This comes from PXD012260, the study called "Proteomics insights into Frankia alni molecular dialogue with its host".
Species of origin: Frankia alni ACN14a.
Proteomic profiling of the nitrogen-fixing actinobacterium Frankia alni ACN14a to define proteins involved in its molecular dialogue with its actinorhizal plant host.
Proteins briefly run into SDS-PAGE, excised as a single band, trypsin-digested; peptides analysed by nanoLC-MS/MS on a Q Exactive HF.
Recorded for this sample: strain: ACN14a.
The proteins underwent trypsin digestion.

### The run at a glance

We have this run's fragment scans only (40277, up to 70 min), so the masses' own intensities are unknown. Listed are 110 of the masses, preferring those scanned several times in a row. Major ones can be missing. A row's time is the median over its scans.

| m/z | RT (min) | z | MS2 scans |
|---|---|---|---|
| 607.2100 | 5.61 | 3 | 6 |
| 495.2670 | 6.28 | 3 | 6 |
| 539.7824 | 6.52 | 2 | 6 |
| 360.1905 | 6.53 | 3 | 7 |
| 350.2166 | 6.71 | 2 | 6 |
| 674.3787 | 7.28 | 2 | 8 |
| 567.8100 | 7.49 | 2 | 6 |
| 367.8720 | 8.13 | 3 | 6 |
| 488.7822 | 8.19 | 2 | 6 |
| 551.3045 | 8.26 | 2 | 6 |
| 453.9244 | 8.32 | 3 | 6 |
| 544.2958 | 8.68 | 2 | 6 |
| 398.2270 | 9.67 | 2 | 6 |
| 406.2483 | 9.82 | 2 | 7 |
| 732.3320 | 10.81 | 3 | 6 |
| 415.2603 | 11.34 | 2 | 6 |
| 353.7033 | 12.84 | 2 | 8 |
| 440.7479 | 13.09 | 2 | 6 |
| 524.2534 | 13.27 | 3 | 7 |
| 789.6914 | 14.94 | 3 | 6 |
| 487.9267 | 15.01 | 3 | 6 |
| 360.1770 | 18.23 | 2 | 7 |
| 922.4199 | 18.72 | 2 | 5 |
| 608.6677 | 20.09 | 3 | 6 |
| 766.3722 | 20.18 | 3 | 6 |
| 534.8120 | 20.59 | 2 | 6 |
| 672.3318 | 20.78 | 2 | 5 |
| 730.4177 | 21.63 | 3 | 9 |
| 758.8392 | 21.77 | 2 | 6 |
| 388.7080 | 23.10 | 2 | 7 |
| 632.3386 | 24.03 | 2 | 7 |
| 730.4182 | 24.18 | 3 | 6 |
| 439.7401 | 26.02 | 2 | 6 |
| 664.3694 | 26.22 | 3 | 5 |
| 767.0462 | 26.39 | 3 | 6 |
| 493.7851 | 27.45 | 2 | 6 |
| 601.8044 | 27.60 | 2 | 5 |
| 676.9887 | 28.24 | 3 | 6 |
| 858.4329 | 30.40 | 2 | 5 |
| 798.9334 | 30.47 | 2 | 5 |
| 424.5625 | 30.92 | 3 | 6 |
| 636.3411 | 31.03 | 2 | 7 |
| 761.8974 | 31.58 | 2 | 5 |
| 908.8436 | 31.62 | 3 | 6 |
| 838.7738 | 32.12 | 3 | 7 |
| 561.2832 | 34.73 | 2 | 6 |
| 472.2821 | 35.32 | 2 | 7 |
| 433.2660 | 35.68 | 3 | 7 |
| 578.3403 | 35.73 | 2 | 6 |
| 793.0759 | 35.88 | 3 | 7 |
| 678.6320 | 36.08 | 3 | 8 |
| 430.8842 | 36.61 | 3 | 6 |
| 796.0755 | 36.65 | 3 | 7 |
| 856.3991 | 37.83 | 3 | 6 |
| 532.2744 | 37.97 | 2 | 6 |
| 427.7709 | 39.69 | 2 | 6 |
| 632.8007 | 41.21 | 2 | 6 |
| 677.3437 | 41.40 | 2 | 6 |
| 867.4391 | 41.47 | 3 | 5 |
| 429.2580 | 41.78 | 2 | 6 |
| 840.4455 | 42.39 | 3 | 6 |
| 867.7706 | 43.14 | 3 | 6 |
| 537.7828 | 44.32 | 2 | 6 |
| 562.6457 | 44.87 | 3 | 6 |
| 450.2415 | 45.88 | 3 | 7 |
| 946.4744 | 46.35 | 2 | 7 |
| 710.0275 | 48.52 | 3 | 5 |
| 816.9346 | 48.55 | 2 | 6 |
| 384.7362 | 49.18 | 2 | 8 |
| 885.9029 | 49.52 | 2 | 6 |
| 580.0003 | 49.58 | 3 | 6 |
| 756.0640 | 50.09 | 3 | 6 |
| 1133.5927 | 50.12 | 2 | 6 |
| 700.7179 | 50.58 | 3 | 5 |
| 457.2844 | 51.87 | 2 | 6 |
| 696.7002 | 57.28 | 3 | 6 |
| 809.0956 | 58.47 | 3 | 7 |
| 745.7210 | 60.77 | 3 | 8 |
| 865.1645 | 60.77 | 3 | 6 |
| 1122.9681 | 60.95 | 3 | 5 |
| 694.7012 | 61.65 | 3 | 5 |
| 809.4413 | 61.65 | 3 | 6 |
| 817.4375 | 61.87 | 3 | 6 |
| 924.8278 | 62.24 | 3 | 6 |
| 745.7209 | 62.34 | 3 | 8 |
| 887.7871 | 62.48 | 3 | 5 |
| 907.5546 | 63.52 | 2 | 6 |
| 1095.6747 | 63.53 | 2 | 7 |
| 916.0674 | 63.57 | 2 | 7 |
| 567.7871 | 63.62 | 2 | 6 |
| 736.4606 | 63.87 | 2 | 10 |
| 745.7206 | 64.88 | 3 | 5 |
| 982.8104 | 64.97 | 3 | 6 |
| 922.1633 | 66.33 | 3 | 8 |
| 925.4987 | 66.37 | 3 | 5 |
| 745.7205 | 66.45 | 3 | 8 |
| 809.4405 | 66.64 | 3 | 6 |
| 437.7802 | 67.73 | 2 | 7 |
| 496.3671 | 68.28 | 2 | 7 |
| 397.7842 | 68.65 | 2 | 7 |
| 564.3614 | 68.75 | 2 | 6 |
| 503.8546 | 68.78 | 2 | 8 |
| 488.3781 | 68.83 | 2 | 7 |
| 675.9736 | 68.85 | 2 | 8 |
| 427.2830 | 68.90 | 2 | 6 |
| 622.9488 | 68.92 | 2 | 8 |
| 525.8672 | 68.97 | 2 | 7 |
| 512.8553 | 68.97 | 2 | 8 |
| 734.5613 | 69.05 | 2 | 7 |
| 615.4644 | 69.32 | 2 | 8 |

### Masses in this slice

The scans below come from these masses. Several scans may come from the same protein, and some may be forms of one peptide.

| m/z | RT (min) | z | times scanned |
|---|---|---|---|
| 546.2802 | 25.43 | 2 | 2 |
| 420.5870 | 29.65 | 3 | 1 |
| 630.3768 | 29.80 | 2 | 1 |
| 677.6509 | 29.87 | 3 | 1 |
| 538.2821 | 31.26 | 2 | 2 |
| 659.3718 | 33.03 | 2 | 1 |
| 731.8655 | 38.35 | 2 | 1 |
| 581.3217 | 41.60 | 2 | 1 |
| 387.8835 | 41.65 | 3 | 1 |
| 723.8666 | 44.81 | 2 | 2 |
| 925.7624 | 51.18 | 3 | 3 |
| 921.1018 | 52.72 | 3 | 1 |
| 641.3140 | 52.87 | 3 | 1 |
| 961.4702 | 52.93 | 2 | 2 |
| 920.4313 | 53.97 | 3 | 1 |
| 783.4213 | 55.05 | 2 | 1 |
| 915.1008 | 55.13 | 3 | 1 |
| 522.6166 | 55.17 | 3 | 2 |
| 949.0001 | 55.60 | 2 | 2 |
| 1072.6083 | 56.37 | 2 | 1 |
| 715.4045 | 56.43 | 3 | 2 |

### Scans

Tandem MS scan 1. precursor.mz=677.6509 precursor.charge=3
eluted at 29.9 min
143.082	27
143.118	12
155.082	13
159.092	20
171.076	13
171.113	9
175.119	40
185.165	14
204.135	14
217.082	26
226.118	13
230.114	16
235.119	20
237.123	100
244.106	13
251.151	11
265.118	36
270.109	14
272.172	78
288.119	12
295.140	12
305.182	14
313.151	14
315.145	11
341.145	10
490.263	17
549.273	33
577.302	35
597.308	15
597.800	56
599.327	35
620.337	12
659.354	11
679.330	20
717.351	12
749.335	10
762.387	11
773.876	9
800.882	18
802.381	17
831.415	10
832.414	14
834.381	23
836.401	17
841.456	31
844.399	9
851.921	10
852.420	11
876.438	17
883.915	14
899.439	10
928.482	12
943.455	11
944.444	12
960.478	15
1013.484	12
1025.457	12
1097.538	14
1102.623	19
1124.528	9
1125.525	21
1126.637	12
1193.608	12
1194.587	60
Leading candidate: TYVGLYSSM[+15.9949]HNYPAQQR
Chance of being right: 0.99
Marked peaks: 175.12 y1; 599.33 y5; 762.39 y6; 876.44 y7; 1013.48 y8; 749.34 y12++; 834.38 y14++; 883.92 y15++; 265.12 b2; 802.38 y14-CH4SO++; 851.92 y15-CH4SO++; 237.12 a2; 852.42 y15-CH4SO++ iso1

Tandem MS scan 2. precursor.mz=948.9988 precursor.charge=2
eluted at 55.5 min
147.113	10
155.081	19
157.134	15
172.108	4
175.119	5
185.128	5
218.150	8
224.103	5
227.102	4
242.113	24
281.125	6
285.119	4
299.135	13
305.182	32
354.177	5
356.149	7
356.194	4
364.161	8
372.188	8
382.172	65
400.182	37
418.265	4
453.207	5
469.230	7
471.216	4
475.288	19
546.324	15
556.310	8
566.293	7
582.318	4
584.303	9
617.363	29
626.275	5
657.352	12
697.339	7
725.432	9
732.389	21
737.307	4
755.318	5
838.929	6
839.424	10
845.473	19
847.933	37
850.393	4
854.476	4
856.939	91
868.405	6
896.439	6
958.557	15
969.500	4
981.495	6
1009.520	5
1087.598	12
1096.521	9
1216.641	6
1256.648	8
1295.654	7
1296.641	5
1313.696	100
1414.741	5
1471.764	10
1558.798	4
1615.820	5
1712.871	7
Leading candidate: ALPGSGTPEELLDAAGISAK
Chance of being right: 0.99
Marked peaks: 147.11 y1; 218.15 y2; 305.18 y3; 418.27 y4; 475.29 y5; 546.32 y6; 617.36 y7; 732.39 y8; 845.47 y9; 958.56 y10; 1087.60 y11; 1216.64 y12; 1313.70 y13; 657.35 y13++; 1414.74 y14; 1471.76 y15; 1558.80 y16; 1615.82 y17; 1712.87 y18; 856.94 y18++; 185.13 b2; 584.30 b7; 847.93 y18-H2O++; 566.29 b7-H2O; 157.13 a2; 556.31 a7; 155.08 int. PG; 224.10 int. PGS-H2O; 227.10 int. PE; 242.11 int. PGS; 299.14 int. PGSG; 400.18 int. PGSGT; 469.23 int. PEEL; 582.32 int. PEELL; 697.34 int. PEELLD

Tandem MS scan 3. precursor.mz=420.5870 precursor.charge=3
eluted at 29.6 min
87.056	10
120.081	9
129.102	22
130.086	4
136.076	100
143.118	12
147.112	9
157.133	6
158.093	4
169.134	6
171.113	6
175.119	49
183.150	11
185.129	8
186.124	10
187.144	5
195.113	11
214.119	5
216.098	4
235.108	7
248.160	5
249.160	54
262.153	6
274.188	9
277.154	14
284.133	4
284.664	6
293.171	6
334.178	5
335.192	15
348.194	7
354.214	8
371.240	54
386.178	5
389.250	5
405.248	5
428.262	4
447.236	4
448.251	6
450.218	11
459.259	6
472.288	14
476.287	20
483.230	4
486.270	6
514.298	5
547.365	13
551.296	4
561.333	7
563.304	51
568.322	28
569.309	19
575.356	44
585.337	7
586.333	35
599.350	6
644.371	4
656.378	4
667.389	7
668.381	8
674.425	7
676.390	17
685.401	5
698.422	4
Leading candidate: KLYAVVNTPVR
Chance of being right: 0.99
Marked peaks: 175.12 y1; 274.19 y2; 371.24 y3; 186.12 y3++; 472.29 y4; 586.33 y5; 685.40 y6; 405.25 b3; 476.29 b4; 575.36 b5; 674.43 b6; 158.09 y1-NH3; 354.21 y3-NH3; 568.32 y5-H2O; 569.31 y5-NH3; 284.66 y5-H2O++; 667.39 y6-H2O; 459.26 b4-NH3; 143.12 int. AV-CO; 171.11 int. AV; 214.12 int. VN; 216.10 int. NT; 235.11 int. YA; 334.18 int. YAV; 348.19 int. LYA; 87.06 imm(N); 136.08 imm(Y)
Probably mixed in: YLLDSTK [z=2] - 147.11 y1; 248.16 y2; 277.15 b2; 335.19 y3; 450.22 y4; 563.30 y5; 676.39 y6

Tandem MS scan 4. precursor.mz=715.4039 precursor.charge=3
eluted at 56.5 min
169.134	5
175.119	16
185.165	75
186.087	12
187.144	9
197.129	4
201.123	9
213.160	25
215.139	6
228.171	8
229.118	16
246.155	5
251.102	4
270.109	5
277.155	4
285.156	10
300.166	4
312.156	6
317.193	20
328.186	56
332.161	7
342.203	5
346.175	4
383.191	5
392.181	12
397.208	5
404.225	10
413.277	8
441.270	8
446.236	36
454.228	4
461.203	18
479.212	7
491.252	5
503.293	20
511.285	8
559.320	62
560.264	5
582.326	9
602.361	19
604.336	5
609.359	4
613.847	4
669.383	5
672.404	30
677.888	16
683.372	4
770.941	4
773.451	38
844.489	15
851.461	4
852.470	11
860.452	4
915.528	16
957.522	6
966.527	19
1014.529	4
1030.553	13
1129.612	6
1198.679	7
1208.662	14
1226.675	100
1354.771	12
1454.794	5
Leading candidate: VIDLYSVKPVDAATLLEAAR
Chance of being right: 0.99
Marked peaks: 175.12 y1; 246.16 y2; 317.19 y3; 446.24 y4; 559.32 y5; 672.40 y6; 773.45 y7; 844.49 y8; 915.53 y9; 1030.55 y10; 1129.61 y11; 1226.68 y12; 613.85 y12++; 1354.77 y13; 677.89 y13++; 770.94 y15++; 852.47 y16++; 966.53 y18++; 213.16 b2; 328.19 b3; 441.27 b4; 604.34 b5; 300.17 y3-NH3; 1208.66 y12-H2O; 957.52 y18-H2O++; 1454.79 b14-H2O; 185.17 a2; 413.28 a4; 169.13 int. PV-CO; 187.14 int. TL-CO; 197.13 int. PV; 201.12 int. ID-CO; 215.14 int. TL; 228.17 int. VK; 229.12 int. ID; 251.10 int. YS; 277.16 int. LY; 312.16 int. PVD; 342.20 int. IDL; 383.19 int. PVDA; 392.18 int. DLY; 454.23 int. PVDAA; 479.21 int. DLYS

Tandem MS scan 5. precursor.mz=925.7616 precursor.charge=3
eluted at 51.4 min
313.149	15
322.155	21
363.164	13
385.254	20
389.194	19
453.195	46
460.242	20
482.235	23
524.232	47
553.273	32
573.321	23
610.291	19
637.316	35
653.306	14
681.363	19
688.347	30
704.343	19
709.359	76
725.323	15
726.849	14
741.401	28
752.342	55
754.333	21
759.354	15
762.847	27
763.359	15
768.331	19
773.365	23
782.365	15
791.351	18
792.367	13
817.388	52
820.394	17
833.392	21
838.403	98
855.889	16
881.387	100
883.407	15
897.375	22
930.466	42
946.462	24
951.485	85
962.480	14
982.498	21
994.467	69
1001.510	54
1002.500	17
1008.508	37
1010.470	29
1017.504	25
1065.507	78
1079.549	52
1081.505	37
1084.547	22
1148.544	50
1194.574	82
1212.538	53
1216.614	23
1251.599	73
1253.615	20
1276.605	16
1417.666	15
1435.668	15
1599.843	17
Leading candidate: LSGSHAGVEIGADGPSQM[+15.9949]ALEDLAMM[+15.9949]R
Chance of being right: 0.75
Could also be: LSGSHAGVEIGADGPSQM[+15.9949]ALEDLAM[+15.9949]MR (0.25)
These differ only in where the modification sits.
Marked peaks, taking the likeliest candidate: 322.16 y2; 453.20 y3; 524.23 y4; 637.32 y5; 752.34 y6; 881.39 y7; 994.47 y8; 1065.51 y9; 1212.54 y10; 762.85 y13++; 791.35 y14++; 482.24 b5; 553.27 b6; 610.29 b7; 709.36 b8; 838.40 b9; 951.49 b10; 1008.51 b11; 1079.55 b12; 1194.57 b13; 1251.60 b14; 1435.67 b16; 782.37 b17++; 855.89 b18++; 389.19 y3-CH4SO; 688.35 y6-CH4SO; 817.39 y7-CH4SO; 930.47 y8-CH4SO; 1001.51 y9-CH4SO; 1148.54 y10-CH4SO; 1276.61 y11-CH4SO; 754.33 y13-NH3++; 759.35 y14-CH4SO++; 820.39 b9-H2O; 1417.67 b16-H2O; 773.37 b17-H2O++; 681.36 a8; 313.15 int. PSQ

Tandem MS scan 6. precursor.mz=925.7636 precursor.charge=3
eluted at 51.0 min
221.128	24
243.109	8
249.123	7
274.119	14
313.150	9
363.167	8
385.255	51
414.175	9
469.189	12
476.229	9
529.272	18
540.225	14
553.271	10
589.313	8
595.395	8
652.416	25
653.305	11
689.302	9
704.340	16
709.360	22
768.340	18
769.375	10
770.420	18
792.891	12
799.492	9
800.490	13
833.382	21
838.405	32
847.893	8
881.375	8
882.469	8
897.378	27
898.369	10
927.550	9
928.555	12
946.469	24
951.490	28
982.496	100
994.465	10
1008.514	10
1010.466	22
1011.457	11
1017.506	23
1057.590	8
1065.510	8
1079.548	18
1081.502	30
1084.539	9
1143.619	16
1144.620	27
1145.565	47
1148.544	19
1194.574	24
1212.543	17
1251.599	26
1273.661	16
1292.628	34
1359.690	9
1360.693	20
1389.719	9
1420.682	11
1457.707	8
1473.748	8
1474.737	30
Leading candidate: LSGSHAGVEIGADGPSQMALEDLAM[+15.9949]M[+15.9949]R
Chance of being right: 0.99
Marked peaks: 469.19 y3; 540.23 y4; 653.31 y5; 768.34 y6; 897.38 y7; 1010.47 y8; 1081.50 y9; 1212.54 y10; 553.27 b6; 709.36 b8; 838.41 b9; 951.49 b10; 1008.51 b11; 1079.55 b12; 1194.57 b13; 1251.60 b14; 847.89 b18++; 476.23 y4-CH4SO; 589.31 y5-CH4SO; 704.34 y6-CH4SO; 833.38 y7-CH4SO; 946.47 y8-CH4SO; 1017.51 y9-CH4SO; 1148.54 y10-CH4SO; 313.15 int. PSQ

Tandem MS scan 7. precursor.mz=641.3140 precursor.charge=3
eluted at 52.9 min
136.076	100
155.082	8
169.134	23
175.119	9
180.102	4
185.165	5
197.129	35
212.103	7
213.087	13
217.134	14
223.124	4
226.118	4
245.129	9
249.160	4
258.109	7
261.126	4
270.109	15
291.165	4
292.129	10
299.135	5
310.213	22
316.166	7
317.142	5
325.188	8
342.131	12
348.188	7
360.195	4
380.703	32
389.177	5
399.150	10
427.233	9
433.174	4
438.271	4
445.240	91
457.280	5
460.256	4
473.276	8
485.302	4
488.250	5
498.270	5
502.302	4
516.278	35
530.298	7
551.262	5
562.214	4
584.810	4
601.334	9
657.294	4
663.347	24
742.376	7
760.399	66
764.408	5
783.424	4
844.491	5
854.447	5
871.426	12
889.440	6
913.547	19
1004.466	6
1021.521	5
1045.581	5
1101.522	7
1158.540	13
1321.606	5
Leading candidate: GAYPVLYGPDEPFAPGGSK
Chance of being right: 0.99
Marked peaks: 291.17 y3; 348.19 y4; 445.24 y5; 223.12 y5++; 516.28 y6; 663.35 y7; 760.40 y8; 380.70 y8++; 889.44 y9; 1004.47 y10; 1101.52 y11; 551.26 y11++; 1158.54 y12; 1321.61 y13; 292.13 b3; 488.25 b5; 601.33 b6; 427.23 y5-H2O; 498.27 y6-H2O; 871.43 y9-H2O; 460.26 a5; 155.08 int. GP; 169.13 int. PV-CO; 197.13 int. PV; 212.10 int. PGG; 213.09 int. PD; 217.13 int. PF-CO; 226.12 int. APG; 245.13 int. PF; 261.13 int. YP; 270.11 int. GPD; 299.14 int. PGGS; 310.21 int. PVL; 316.17 int. PFA; 342.13 int. PDE; 360.20 int. YPV; 399.15 int. GPDE; 433.17 int. YGPD; 473.28 int. YPVL; 530.30 int. PVLYG; 136.08 imm(Y)

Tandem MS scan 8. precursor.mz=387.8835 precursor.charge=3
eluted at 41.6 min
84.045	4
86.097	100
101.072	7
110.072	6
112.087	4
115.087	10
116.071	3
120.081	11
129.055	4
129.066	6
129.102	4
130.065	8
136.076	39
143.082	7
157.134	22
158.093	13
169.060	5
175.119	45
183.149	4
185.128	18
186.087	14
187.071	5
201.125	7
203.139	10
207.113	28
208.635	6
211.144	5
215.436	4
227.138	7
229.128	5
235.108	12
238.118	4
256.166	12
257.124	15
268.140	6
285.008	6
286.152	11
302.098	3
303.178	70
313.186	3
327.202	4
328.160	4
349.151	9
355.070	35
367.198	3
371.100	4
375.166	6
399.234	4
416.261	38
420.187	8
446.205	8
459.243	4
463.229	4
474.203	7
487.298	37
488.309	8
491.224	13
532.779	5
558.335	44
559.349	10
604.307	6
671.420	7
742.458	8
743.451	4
Leading candidate: AYGQALAALGAR
Chance of being right: 0.99
Marked peaks: 175.12 y1; 303.18 y3; 416.26 y4; 208.64 y4++; 487.30 y5; 558.34 y6; 671.42 y7; 742.46 y8; 235.11 b2; 420.19 b4; 491.22 b5; 604.31 b6; 158.09 y1-NH3; 229.13 y2-NH3; 286.15 y3-NH3; 399.23 y4-NH3; 474.20 b5-NH3; 207.11 a2; 463.23 a5; 115.09 int. AA-CO; 129.07 int. GA; 143.08 int. AA; 157.13 int. AL-CO; 185.13 int. AL; 186.09 int. GQ; 256.17 int. ALA; 257.12 int. GQA; 313.19 int. QAL; 327.20 int. ALAA; 349.15 int. YGQ; 84.05 imm(Q-NH3); 86.10 imm(L/I); 101.07 imm(Q); 112.09 imm(R-NH3); 136.08 imm(Y)

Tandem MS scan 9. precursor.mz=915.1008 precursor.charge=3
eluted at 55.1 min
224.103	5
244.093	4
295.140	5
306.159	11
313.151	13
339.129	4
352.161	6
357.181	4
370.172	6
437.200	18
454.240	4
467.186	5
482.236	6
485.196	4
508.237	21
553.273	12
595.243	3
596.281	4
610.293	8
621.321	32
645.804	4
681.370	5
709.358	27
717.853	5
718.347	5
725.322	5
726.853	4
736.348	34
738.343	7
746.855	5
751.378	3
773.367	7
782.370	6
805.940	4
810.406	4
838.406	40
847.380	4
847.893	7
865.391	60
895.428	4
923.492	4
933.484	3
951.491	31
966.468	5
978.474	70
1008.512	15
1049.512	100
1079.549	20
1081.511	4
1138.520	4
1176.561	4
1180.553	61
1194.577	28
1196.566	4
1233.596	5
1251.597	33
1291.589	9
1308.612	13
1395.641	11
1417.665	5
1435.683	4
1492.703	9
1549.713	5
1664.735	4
Compared with scan 6, the neutral mass is about 31.99 Da lighter. Shared peaks include scan 6's b8, b9, b10, b11, b12, b13, b14 and b18++. Shifted by that mass: that scan's y3 to 437.20, y4 to 508.24, y5 to 621.32, y6 to 736.35, y7 to 865.39.
Leading candidate: LSGSHAGVEIGADGPSQMALEDLAMMR
Chance of being right: 0.99
Marked peaks: 306.16 y2; 437.20 y3; 508.24 y4; 621.32 y5; 736.35 y6; 865.39 y7; 978.47 y8; 1049.51 y9; 1180.55 y10; 1308.61 y11; 1395.64 y12; 1492.70 y13; 746.86 y13++; 1549.71 y14; 1664.74 y15; 482.24 b5; 553.27 b6; 610.29 b7; 709.36 b8; 838.41 b9; 951.49 b10; 1008.51 b11; 1079.55 b12; 1194.58 b13; 1251.60 b14; 1435.68 b16; 718.35 b16++; 782.37 b17++; 847.89 b18++; 847.38 y7-H2O; 1291.59 y11-NH3; 645.80 y11-H2O++; 738.34 y13-NH3++; 933.48 b10-H2O; 1176.56 b13-H2O; 1233.60 b14-H2O; 1417.67 b16-H2O; 773.37 b17-H2O++; 454.24 a5; 681.37 a8; 810.41 a9; 923.49 a10; 244.09 int. GAD; 295.14 int. PSQ-H2O; 313.15 int. PSQ; 370.17 int. GPSQ

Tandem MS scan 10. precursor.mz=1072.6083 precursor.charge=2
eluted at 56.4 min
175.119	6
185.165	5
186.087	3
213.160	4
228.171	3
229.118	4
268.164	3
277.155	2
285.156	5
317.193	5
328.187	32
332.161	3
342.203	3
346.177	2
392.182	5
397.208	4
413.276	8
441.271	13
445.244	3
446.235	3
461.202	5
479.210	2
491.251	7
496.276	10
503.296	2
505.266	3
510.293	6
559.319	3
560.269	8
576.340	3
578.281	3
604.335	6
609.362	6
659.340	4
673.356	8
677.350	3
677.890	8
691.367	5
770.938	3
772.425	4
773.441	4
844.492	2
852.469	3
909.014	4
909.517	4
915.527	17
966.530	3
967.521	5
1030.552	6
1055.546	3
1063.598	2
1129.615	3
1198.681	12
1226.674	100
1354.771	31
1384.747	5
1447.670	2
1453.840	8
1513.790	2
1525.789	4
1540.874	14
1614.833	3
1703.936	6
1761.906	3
The same neutral mass as scan 4, in a different charge state and at about the same time. Shared peaks include that scan's y10, y11, y12, y13, y13++, y15++, y16++ and y18++.
Leading candidate: VIDLYSVKPVDAATLLEAAR
Chance of being right: 0.90
Marked peaks: 175.12 y1; 317.19 y3; 446.24 y4; 559.32 y5; 844.49 y8; 915.53 y9; 1030.55 y10; 1129.62 y11; 1226.67 y12; 1354.77 y13; 677.89 y13++; 1453.84 y14; 1540.87 y15; 770.94 y15++; 1703.94 y16; 852.47 y16++; 909.01 y17++; 966.53 y18++; 213.16 b2; 328.19 b3; 441.27 b4; 604.34 b5; 691.37 b6; 673.36 b6-H2O; 772.43 b7-H2O; 185.17 a2; 413.28 a4; 576.34 a5; 1063.60 precursor-H2O++; 228.17 int. VK; 229.12 int. ID; 277.16 int. LY; 342.20 int. IDL; 392.18 int. DLY; 505.27 int. IDLY; 909.52 y17++ iso1

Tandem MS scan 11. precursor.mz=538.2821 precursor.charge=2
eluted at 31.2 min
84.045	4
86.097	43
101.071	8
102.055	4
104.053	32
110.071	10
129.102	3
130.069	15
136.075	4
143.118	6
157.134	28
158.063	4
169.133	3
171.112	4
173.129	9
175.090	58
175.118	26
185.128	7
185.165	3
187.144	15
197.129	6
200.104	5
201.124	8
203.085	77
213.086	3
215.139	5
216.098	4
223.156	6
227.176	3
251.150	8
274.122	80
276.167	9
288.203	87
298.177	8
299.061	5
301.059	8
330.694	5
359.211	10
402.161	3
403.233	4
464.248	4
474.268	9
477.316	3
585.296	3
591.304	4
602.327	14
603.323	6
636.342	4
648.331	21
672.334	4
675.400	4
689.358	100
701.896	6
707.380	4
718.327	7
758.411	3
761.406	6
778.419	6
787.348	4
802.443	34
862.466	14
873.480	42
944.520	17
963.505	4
Leading candidate: MAAISQADIR
Chance of being right: 0.99
Marked peaks: 175.12 y1; 288.20 y2; 403.23 y3; 474.27 y4; 602.33 y5; 689.36 y6; 802.44 y7; 873.48 y8; 944.52 y9; 203.09 b2; 274.12 b3; 585.30 y5-NH3; 672.33 y6-NH3; 464.25 y9-NH3++; 175.09 a2; 157.13 int. AI-CO; 173.13 int. IS-CO; 185.13 int. AI; 200.10 int. QA; 201.12 int. IS; 216.10 int. SQ; 402.16 int. SQAD; 84.05 imm(Q-NH3); 86.10 imm(L/I); 101.07 imm(Q); 104.05 imm(M)

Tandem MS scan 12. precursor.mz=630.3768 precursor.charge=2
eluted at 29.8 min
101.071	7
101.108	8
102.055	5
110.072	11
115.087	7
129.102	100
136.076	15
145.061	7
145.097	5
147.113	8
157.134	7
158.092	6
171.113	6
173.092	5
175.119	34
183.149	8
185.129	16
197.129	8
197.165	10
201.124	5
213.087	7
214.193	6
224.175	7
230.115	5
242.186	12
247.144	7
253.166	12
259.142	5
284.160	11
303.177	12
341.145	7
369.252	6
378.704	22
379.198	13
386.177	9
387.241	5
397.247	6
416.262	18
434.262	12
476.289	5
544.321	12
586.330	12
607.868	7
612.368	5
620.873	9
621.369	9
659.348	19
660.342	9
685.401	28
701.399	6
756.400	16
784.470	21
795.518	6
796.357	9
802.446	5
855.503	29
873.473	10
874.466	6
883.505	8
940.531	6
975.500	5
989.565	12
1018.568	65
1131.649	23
The same neutral mass as scan 3, at another charge and at about the same time. Shared peaks include that scan's b4, y1, y5 and y6.
Leading candidate: KLYAVVNTPVR
Chance of being right: 0.99
Marked peaks: 175.12 y1; 586.33 y5; 685.40 y6; 784.47 y7; 855.50 y8; 1018.57 y9; 1131.65 y10; 242.19 b2; 476.29 b4; 158.09 y1-NH3; 224.18 b2-H2O; 387.24 b3-H2O; 101.11 a1; 214.19 a2; 621.37 precursor-H2O++; 136.08 imm(Y)

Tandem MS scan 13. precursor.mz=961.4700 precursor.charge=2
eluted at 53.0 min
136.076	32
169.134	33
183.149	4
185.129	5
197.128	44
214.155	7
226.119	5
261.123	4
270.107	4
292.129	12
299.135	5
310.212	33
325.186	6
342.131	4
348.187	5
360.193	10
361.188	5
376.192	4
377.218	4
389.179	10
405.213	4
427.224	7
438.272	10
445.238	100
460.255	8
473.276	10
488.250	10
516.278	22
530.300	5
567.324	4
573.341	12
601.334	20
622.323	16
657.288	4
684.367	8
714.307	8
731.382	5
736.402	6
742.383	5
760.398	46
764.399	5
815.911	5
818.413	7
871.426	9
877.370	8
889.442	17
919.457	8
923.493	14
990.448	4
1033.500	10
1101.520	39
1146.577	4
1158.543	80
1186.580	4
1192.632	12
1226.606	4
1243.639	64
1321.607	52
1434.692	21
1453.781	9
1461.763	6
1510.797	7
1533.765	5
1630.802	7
Same neutral mass as scan 7, at another charge and at about the same time. Shared peaks include that scan's y4, y5, y6, y8, y9, y11, y12 and y13.
Leading candidate: GAYPVLYGPDEPFAPGGSK
Chance of being right: 0.99
Marked peaks: 348.19 y4; 445.24 y5; 516.28 y6; 760.40 y8; 889.44 y9; 1101.52 y11; 1158.54 y12; 1321.61 y13; 1434.69 y14; 1533.77 y15; 1630.80 y16; 815.91 y16++; 292.13 b3; 389.18 b4; 488.25 b5; 601.33 b6; 764.40 b7; 1033.50 b10; 742.38 y8-H2O; 871.43 y9-H2O; 361.19 a4; 460.26 a5; 573.34 a6; 736.40 a7; 169.13 int. PV-CO; 197.13 int. PV; 226.12 int. APG; 261.12 int. YP; 270.11 int. GPD; 299.14 int. PGGS; 310.21 int. PVL; 342.13 int. PDE; 360.19 int. YPV; 473.28 int. YPVL; 530.30 int. PVLYG; 657.29 int. PDEPFA; 136.08 imm(Y)
Probably mixed in: IALDGPLPLNTSGGQLSGGR [z=2] - 185.13 b2; 376.19 y4; 731.38 y8; 818.41 y9; 919.46 y10; 1243.64 y13; 1453.78 y15; 1510.80 y16

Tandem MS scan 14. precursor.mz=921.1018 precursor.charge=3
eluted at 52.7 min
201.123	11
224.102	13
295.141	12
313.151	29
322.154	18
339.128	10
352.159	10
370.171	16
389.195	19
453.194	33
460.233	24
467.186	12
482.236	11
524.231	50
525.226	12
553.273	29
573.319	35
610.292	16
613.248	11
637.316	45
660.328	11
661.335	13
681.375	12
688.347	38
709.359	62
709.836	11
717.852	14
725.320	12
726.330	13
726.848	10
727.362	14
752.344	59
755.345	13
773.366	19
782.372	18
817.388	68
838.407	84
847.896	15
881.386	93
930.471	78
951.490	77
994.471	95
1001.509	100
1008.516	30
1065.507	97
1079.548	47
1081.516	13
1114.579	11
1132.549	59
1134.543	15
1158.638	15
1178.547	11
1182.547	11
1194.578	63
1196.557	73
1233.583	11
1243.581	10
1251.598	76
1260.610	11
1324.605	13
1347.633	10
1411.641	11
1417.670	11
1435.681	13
Leading candidate: LSGSHAGVEIGADGPSQMALEDLAMM[+15.9949]R isolated at M+2
Chance of being right: 0.90
Could also be: LSGSHAGVEIGADGPSQMALEDLAM[+15.9949]MR isolated at M+2 (0.10)
These differ only in where the modification sits.
Marked peaks, taking the likeliest candidate: 322.15 y2; 453.19 y3; 524.23 y4; 637.32 y5; 752.34 y6; 881.39 y7; 994.47 y8; 1065.51 y9; 1196.56 y10; 1324.61 y11; 1411.64 y12; 201.12 b2; 482.24 b5; 553.27 b6; 610.29 b7; 709.36 b8; 838.41 b9; 951.49 b10; 1008.52 b11; 1079.55 b12; 1194.58 b13; 1251.60 b14; 1435.68 b16; 782.37 b17++; 847.90 b18++; 389.20 y3-CH4SO; 460.23 y4-CH4SO; 573.32 y5-CH4SO; 688.35 y6-CH4SO; 817.39 y7-CH4SO; 930.47 y8-CH4SO; 1001.51 y9-CH4SO; 1132.55 y10-CH4SO; 1178.55 y10-H2O; 1260.61 y11-CH4SO; 1347.63 y12-CH4SO; 1233.58 b14-H2O; 1417.67 b16-H2O; 773.37 b17-H2O++; 295.14 int. PSQ-H2O; 313.15 int. PSQ; 370.17 int. GPSQ

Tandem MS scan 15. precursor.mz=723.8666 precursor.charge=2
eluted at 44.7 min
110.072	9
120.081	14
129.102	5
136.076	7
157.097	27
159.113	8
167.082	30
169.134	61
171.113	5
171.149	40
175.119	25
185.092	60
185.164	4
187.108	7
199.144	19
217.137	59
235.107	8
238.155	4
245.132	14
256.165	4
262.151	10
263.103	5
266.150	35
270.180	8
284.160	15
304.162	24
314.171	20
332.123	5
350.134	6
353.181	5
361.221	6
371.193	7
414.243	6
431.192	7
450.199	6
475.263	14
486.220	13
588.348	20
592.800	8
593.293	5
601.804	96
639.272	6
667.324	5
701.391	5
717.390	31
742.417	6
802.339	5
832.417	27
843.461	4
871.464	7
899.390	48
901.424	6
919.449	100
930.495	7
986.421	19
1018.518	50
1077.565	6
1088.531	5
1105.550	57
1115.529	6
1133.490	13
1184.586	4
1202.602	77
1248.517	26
Leading candidate: LMPSVSDELNVSR
Chance of being right: 0.99
Marked peaks: 175.12 y1; 262.15 y2; 361.22 y3; 475.26 y4; 588.35 y5; 717.39 y6; 832.42 y7; 919.45 y8; 1018.52 y9; 1105.55 y10; 1202.60 y11; 601.80 y11++; 667.32 y12++; 245.13 b2; 1088.53 y10-NH3; 1184.59 y11-H2O; 592.80 y11-H2O++; 593.29 y11-NH3++; 217.14 a2; 157.10 int. PS-CO; 159.11 int. SV-CO; 167.08 int. PS-H2O; 185.09 int. PS; 187.11 int. SV; 266.15 int. PSV-H2O; 284.16 int. PSV; 371.19 int. PSVS; 486.22 int. PSVSD
Probably mixed in: VVDFSPYGYDER [z=2] - 199.14 b2; 304.16 y2; 314.17 b3; 639.27 y5; 802.34 y6; 899.39 y7; 986.42 y8; 1133.49 y9; 1248.52 y10

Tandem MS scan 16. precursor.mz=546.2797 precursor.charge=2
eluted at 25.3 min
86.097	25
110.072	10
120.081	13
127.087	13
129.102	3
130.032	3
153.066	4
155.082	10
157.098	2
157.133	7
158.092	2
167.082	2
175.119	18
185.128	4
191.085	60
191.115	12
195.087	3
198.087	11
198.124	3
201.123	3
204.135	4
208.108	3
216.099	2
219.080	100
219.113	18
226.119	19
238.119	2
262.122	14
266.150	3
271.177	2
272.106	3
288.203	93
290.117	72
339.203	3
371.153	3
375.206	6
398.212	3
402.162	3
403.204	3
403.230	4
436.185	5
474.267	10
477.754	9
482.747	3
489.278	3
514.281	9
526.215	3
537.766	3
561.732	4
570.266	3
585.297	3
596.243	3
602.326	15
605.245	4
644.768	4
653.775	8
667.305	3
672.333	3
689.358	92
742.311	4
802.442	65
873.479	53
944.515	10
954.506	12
Against scan 11, this peptide measures about 16.00 Da heavier. The peaks in common include that scan's y2, y3, y4, y5, y6, y7, y8 and y9. Moved by the same mass: scan 11's b2 to 219.08, b3 to 290.12.
Leading candidate: M[+15.9949]AAISQADIR
Chance of being right: 0.99
Marked peaks: 175.12 y1; 288.20 y2; 403.23 y3; 474.27 y4; 602.33 y5; 689.36 y6; 802.44 y7; 873.48 y8; 944.52 y9; 219.08 b2; 290.12 b3; 403.20 b4; 158.09 y1-NH3; 271.18 y2-NH3; 585.30 y5-NH3; 672.33 y6-NH3; 155.08 b2-CH4SO; 226.12 b3-CH4SO; 272.11 b3-H2O; 339.20 b4-CH4SO; 191.09 a2; 262.12 a3; 375.21 a4; 514.28 precursor-CH4SO++; 537.77 precursor-NH3++; 157.13 int. AI-CO; 185.13 int. AI; 198.09 int. SQ-H2O; 201.12 int. IS; 216.10 int. SQ; 402.16 int. SQAD; 86.10 imm(L/I)

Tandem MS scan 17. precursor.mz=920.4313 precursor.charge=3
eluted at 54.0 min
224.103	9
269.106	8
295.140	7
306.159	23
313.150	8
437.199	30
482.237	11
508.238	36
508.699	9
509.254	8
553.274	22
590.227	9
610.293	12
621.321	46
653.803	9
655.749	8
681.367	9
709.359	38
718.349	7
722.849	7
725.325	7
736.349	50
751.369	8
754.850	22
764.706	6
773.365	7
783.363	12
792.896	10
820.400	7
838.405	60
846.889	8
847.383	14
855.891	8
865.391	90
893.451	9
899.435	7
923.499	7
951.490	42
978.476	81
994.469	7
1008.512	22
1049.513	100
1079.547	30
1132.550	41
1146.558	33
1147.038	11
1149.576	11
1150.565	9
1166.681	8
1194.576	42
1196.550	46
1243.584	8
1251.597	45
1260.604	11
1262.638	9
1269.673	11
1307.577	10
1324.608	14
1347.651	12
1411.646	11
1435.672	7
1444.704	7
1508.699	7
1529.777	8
Compared with scan 6, this peptide measures about 16.00 Da lighter. Recurring here: scan 6's b6, b8, b9, b10, b11, b12, b13 and b14. Moved by the same mass: scan 6's y10 to 1196.55.
Leading candidate: LSGSHAGVEIGADGPSQM[+15.9949]ALEDLAMMR
Chance of being right: 0.99
Marked peaks: 306.16 y2; 437.20 y3; 508.24 y4; 621.32 y5; 736.35 y6; 865.39 y7; 978.48 y8; 1049.51 y9; 1196.55 y10; 1324.61 y11; 1411.65 y12; 1508.70 y13; 754.85 y13++; 783.36 y14++; 482.24 b5; 553.27 b6; 610.29 b7; 709.36 b8; 838.41 b9; 951.49 b10; 1008.51 b11; 1079.55 b12; 1194.58 b13; 1251.60 b14; 1435.67 b16; 718.35 b16++; 855.89 b18++; 847.38 y7-H2O; 1132.55 y10-CH4SO; 1260.60 y11-CH4SO; 1307.58 y11-NH3; 653.80 y11-H2O++; 722.85 y13-CH4SO++; 820.40 b9-H2O; 773.37 b17-H2O++; 846.89 b18-H2O++; 681.37 a8; 923.50 a10; 295.14 int. PSQ-H2O; 313.15 int. PSQ

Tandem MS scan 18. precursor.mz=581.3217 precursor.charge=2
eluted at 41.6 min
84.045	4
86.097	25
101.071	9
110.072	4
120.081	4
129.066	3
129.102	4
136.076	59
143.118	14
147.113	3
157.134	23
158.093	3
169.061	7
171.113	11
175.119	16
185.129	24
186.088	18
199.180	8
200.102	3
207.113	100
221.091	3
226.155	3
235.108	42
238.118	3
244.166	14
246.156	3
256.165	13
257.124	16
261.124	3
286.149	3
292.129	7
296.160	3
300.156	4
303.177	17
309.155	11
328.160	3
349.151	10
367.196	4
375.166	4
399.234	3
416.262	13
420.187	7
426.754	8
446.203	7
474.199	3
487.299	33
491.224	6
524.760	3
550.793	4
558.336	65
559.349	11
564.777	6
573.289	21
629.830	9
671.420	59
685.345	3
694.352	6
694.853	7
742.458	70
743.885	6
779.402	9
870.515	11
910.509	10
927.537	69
Same neutral mass as scan 8, at another charge and at about the same time. The peaks in common include scan 8's b5, y1, y3, y4, y5, y6, y7 and y8.
Leading candidate: AYGQALAALGAR
Chance of being right: 0.99
Marked peaks: 175.12 y1; 246.16 y2; 303.18 y3; 416.26 y4; 487.30 y5; 558.34 y6; 671.42 y7; 742.46 y8; 870.52 y9; 927.54 y10; 235.11 b2; 292.13 b3; 420.19 b4; 491.22 b5; 158.09 y1-NH3; 286.15 y3-NH3; 399.23 y4-NH3; 910.51 y10-NH3; 474.20 b5-NH3; 207.11 a2; 129.07 int. GA; 143.12 int. LG-CO; 157.13 int. AL-CO; 171.11 int. LG; 185.13 int. AL; 186.09 int. GQ; 200.10 int. QA; 221.09 int. YG; 256.17 int. ALA; 257.12 int. GQA; 349.15 int. YGQ; 84.05 imm(Q-NH3); 86.10 imm(L/I); 101.07 imm(Q); 136.08 imm(Y)

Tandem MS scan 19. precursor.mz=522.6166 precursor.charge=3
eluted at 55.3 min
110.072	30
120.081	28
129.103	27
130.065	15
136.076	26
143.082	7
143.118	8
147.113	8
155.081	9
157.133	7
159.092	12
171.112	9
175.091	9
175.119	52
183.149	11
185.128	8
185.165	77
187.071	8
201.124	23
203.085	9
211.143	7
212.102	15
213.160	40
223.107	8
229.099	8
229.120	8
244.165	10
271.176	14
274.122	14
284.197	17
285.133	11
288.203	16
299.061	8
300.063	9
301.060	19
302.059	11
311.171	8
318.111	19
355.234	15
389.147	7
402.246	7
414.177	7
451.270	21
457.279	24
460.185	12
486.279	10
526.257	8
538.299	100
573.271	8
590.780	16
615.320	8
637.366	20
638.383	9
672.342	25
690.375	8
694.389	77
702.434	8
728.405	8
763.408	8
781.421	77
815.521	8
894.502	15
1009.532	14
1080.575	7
Leading candidate: LVAAMADLSGVSYLR
Chance of being right: 0.99
Marked peaks: 175.12 y1; 288.20 y2; 451.27 y3; 538.30 y4; 637.37 y5; 694.39 y6; 781.42 y7; 894.50 y8; 1009.53 y9; 1080.58 y10; 213.16 b2; 284.20 b3; 355.23 b4; 486.28 b5; 672.34 b7; 271.18 y2-NH3; 763.41 y7-H2O; 185.17 a2; 143.08 int. AA; 143.12 int. VA-CO; 171.11 int. VA; 175.09 int. AM-CO; 187.07 int. AD; 201.12 int. LS; 203.09 int. AM; 229.12 int. DL; 274.12 int. AAM; 318.11 int. MAD; 389.15 int. AMAD; 136.08 imm(Y)

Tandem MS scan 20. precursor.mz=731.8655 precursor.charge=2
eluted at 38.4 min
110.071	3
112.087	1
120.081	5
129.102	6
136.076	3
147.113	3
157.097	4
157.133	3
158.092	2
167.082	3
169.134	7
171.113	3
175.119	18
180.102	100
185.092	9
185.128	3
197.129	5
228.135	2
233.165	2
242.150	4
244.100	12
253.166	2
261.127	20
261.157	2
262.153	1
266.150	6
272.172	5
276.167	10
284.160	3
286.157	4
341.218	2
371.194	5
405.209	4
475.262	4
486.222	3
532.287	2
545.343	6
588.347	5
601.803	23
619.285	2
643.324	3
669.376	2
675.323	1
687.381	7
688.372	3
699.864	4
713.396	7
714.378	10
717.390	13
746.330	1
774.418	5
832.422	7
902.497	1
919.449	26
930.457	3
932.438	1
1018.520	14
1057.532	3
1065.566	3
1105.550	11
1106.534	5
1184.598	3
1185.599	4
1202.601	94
Relative to scan 15, this peptide measures about 16.00 Da heavier. Shared peaks include that scan's y5, y6, y7, y8, y9, y10, y11 and y11++. Moved by the same mass, divided by the ion's charge: that scan's b2 to 261.13, y12++ to 675.32.
Leading candidate: LM[+15.9949]PSVSDELNVSR
Chance of being right: 0.99
Marked peaks: 175.12 y1; 262.15 y2; 475.26 y4; 588.35 y5; 717.39 y6; 832.42 y7; 919.45 y8; 1018.52 y9; 1105.55 y10; 1202.60 y11; 601.80 y11++; 675.32 y12++; 261.13 b2; 158.09 y1-NH3; 1184.60 y11-H2O; 643.32 y12-CH4SO++; 197.13 b2-CH4SO; 699.86 precursor-CH4SO++; 157.10 int. PS-CO; 167.08 int. PS-H2O; 185.09 int. PS; 228.14 int. LN; 266.15 int. PSV-H2O; 284.16 int. PSV; 371.19 int. PSVS; 486.22 int. PSVSD; 112.09 imm(R-NH3); 1185.60 y11-H2O iso1

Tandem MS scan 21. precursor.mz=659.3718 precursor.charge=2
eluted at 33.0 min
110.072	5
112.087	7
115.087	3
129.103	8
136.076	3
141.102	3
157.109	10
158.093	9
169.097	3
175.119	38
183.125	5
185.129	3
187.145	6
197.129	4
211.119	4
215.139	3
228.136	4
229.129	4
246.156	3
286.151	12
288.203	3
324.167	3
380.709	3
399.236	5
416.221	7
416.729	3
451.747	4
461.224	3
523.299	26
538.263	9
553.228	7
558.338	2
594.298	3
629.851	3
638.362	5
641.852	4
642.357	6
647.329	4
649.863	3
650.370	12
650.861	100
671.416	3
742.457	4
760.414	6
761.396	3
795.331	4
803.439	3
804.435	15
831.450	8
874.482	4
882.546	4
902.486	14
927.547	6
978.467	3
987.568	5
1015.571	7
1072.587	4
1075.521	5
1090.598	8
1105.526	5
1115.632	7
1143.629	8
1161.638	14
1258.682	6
Compared with scan 18, this peptide measures about 156.10 Da heavier. Shared peaks include scan 18's y1, y2, y6, y7, y8 and y10. Moved by the same mass: scan 18's b5 to 647.33 (b6 here).
Leading candidate: RAYGQALAALGAR
Chance of being right: 0.99
Marked peaks: 175.12 y1; 246.16 y2; 558.34 y6; 671.42 y7; 742.46 y8; 927.55 y10; 1090.60 y11; 1161.64 y12; 647.33 b6; 324.17 b6++; 760.41 b7; 380.71 b7++; 831.45 b8; 902.49 b9; 451.75 b9++; 1015.57 b10; 1072.59 b11; 1143.63 b12; 157.11 y1-H2O; 158.09 y1-NH3; 229.13 y2-NH3; 286.15 y3-NH3; 399.24 y4-NH3; 211.12 b2-NH3; 1115.63 a12; 650.37 precursor-H2O++; 650.86 precursor-NH3++; 185.13 int. AL; 112.09 imm(R-NH3); 136.08 imm(Y)

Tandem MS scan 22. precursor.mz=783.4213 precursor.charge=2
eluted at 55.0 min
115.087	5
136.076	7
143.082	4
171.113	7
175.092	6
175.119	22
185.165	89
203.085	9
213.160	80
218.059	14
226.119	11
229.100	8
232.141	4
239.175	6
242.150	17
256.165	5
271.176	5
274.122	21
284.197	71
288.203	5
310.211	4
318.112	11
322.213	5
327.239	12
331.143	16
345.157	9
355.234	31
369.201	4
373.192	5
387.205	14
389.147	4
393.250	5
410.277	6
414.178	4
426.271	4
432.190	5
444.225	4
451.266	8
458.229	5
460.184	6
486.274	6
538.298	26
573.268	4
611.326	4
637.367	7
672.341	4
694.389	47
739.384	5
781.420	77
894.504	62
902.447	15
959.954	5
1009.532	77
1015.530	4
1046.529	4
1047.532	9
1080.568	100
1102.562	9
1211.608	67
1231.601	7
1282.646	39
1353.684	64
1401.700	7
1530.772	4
Same neutral mass as scan 19, in a different charge state and at about the same time. Recurring here: that scan's y3, y4, y5, y6, y7, y8, y9 and y10.
Leading candidate: LVAAMADLSGVSYLR
Chance of being right: 0.99
Marked peaks: 175.12 y1; 288.20 y2; 451.27 y3; 538.30 y4; 637.37 y5; 694.39 y6; 781.42 y7; 894.50 y8; 1009.53 y9; 1080.57 y10; 1211.61 y11; 1282.65 y12; 1353.68 y13; 213.16 b2; 284.20 b3; 355.23 b4; 486.27 b5; 672.34 b7; 271.18 y2-NH3; 185.17 a2; 327.24 a4; 115.09 int. AA-CO; 143.08 int. AA; 171.11 int. VA; 175.09 int. AM-CO; 203.09 int. AM; 242.15 int. VAA; 274.12 int. AAM; 318.11 int. MAD; 345.16 int. AAMA; 373.19 int. VAAM; 389.15 int. AMAD; 136.08 imm(Y)
Probably mixed in: C[+57.0215]GLTPQYEGLESIYQELHGR [z=3] - 218.06 b2; 232.14 y2; 331.14 b3; 369.20 y3; 432.19 b4; 611.33 y5; 739.38 y6; 902.45 y7; 1015.53 y8; 1102.56 y9; 1231.60 y10

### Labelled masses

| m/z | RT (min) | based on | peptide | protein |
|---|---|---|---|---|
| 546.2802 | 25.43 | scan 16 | M[+15.9949]AAISQADIR | tktB |
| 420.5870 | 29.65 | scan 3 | KLYAVVNTPVR | Hypothetical membrane protein (Q0RIV4) |
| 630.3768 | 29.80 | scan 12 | KLYAVVNTPVR | Hypothetical membrane protein (Q0RIV4) |
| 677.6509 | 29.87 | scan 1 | TYVGLYSSM[+15.9949]HNYPAQQR | Band 7 domain-containing protein (Q0RL11) |
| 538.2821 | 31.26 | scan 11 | MAAISQADIR | tktB |
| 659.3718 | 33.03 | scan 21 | RAYGQALAALGAR | tktB |
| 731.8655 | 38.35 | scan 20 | LM[+15.9949]PSVSDELNVSR | Hypothetical membrane protein (Q0RIV4) |
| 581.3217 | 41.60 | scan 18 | AYGQALAALGAR | tktB |
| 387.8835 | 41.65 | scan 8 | AYGQALAALGAR | tktB |
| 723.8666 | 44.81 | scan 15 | LMPSVSDELNVSR | Hypothetical membrane protein (Q0RIV4) |
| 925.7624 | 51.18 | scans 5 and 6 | LSGSHAGVEIGADGPSQMALEDLAM[+15.9949]M[+15.9949]R | tktB |
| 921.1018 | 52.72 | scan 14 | LSGSHAGVEIGADGPSQMALEDLAMM[+15.9949]R isolated at M+2 (site uncertain) | tktB |
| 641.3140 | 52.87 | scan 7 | GAYPVLYGPDEPFAPGGSK | tktB |
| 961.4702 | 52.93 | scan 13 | GAYPVLYGPDEPFAPGGSK | tktB |
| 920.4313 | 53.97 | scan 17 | LSGSHAGVEIGADGPSQM[+15.9949]ALEDLAMMR | tktB |
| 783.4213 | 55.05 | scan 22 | LVAAMADLSGVSYLR | tktB |
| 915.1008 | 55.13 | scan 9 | LSGSHAGVEIGADGPSQMALEDLAMMR | tktB |
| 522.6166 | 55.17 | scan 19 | LVAAMADLSGVSYLR | tktB |
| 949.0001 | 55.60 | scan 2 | ALPGSGTPEELLDAAGISAK | tktB |
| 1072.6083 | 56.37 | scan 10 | VIDLYSVKPVDAATLLEAAR | tktB |
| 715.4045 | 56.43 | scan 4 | VIDLYSVKPVDAATLLEAAR | tktB |

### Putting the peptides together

- Scans 2, 4, 5, 6, 7, 8, 9, 10, 11, 13, 14, 16, 17, 18, 19, 21 and 22: 8 peptides of Transketolase (TK) (tktB, Q0RP63). These scans cover residues 279-291, 360-396, 415-429, 433-451, 489-508 and 550-569 of its 580 residues.
- Scans 3, 12, 15 and 20: 2 peptides of Hypothetical membrane protein (FRAAL3918, Q0RIV4). These scans cover residues 92-104 and 110-120 of its 169 residues.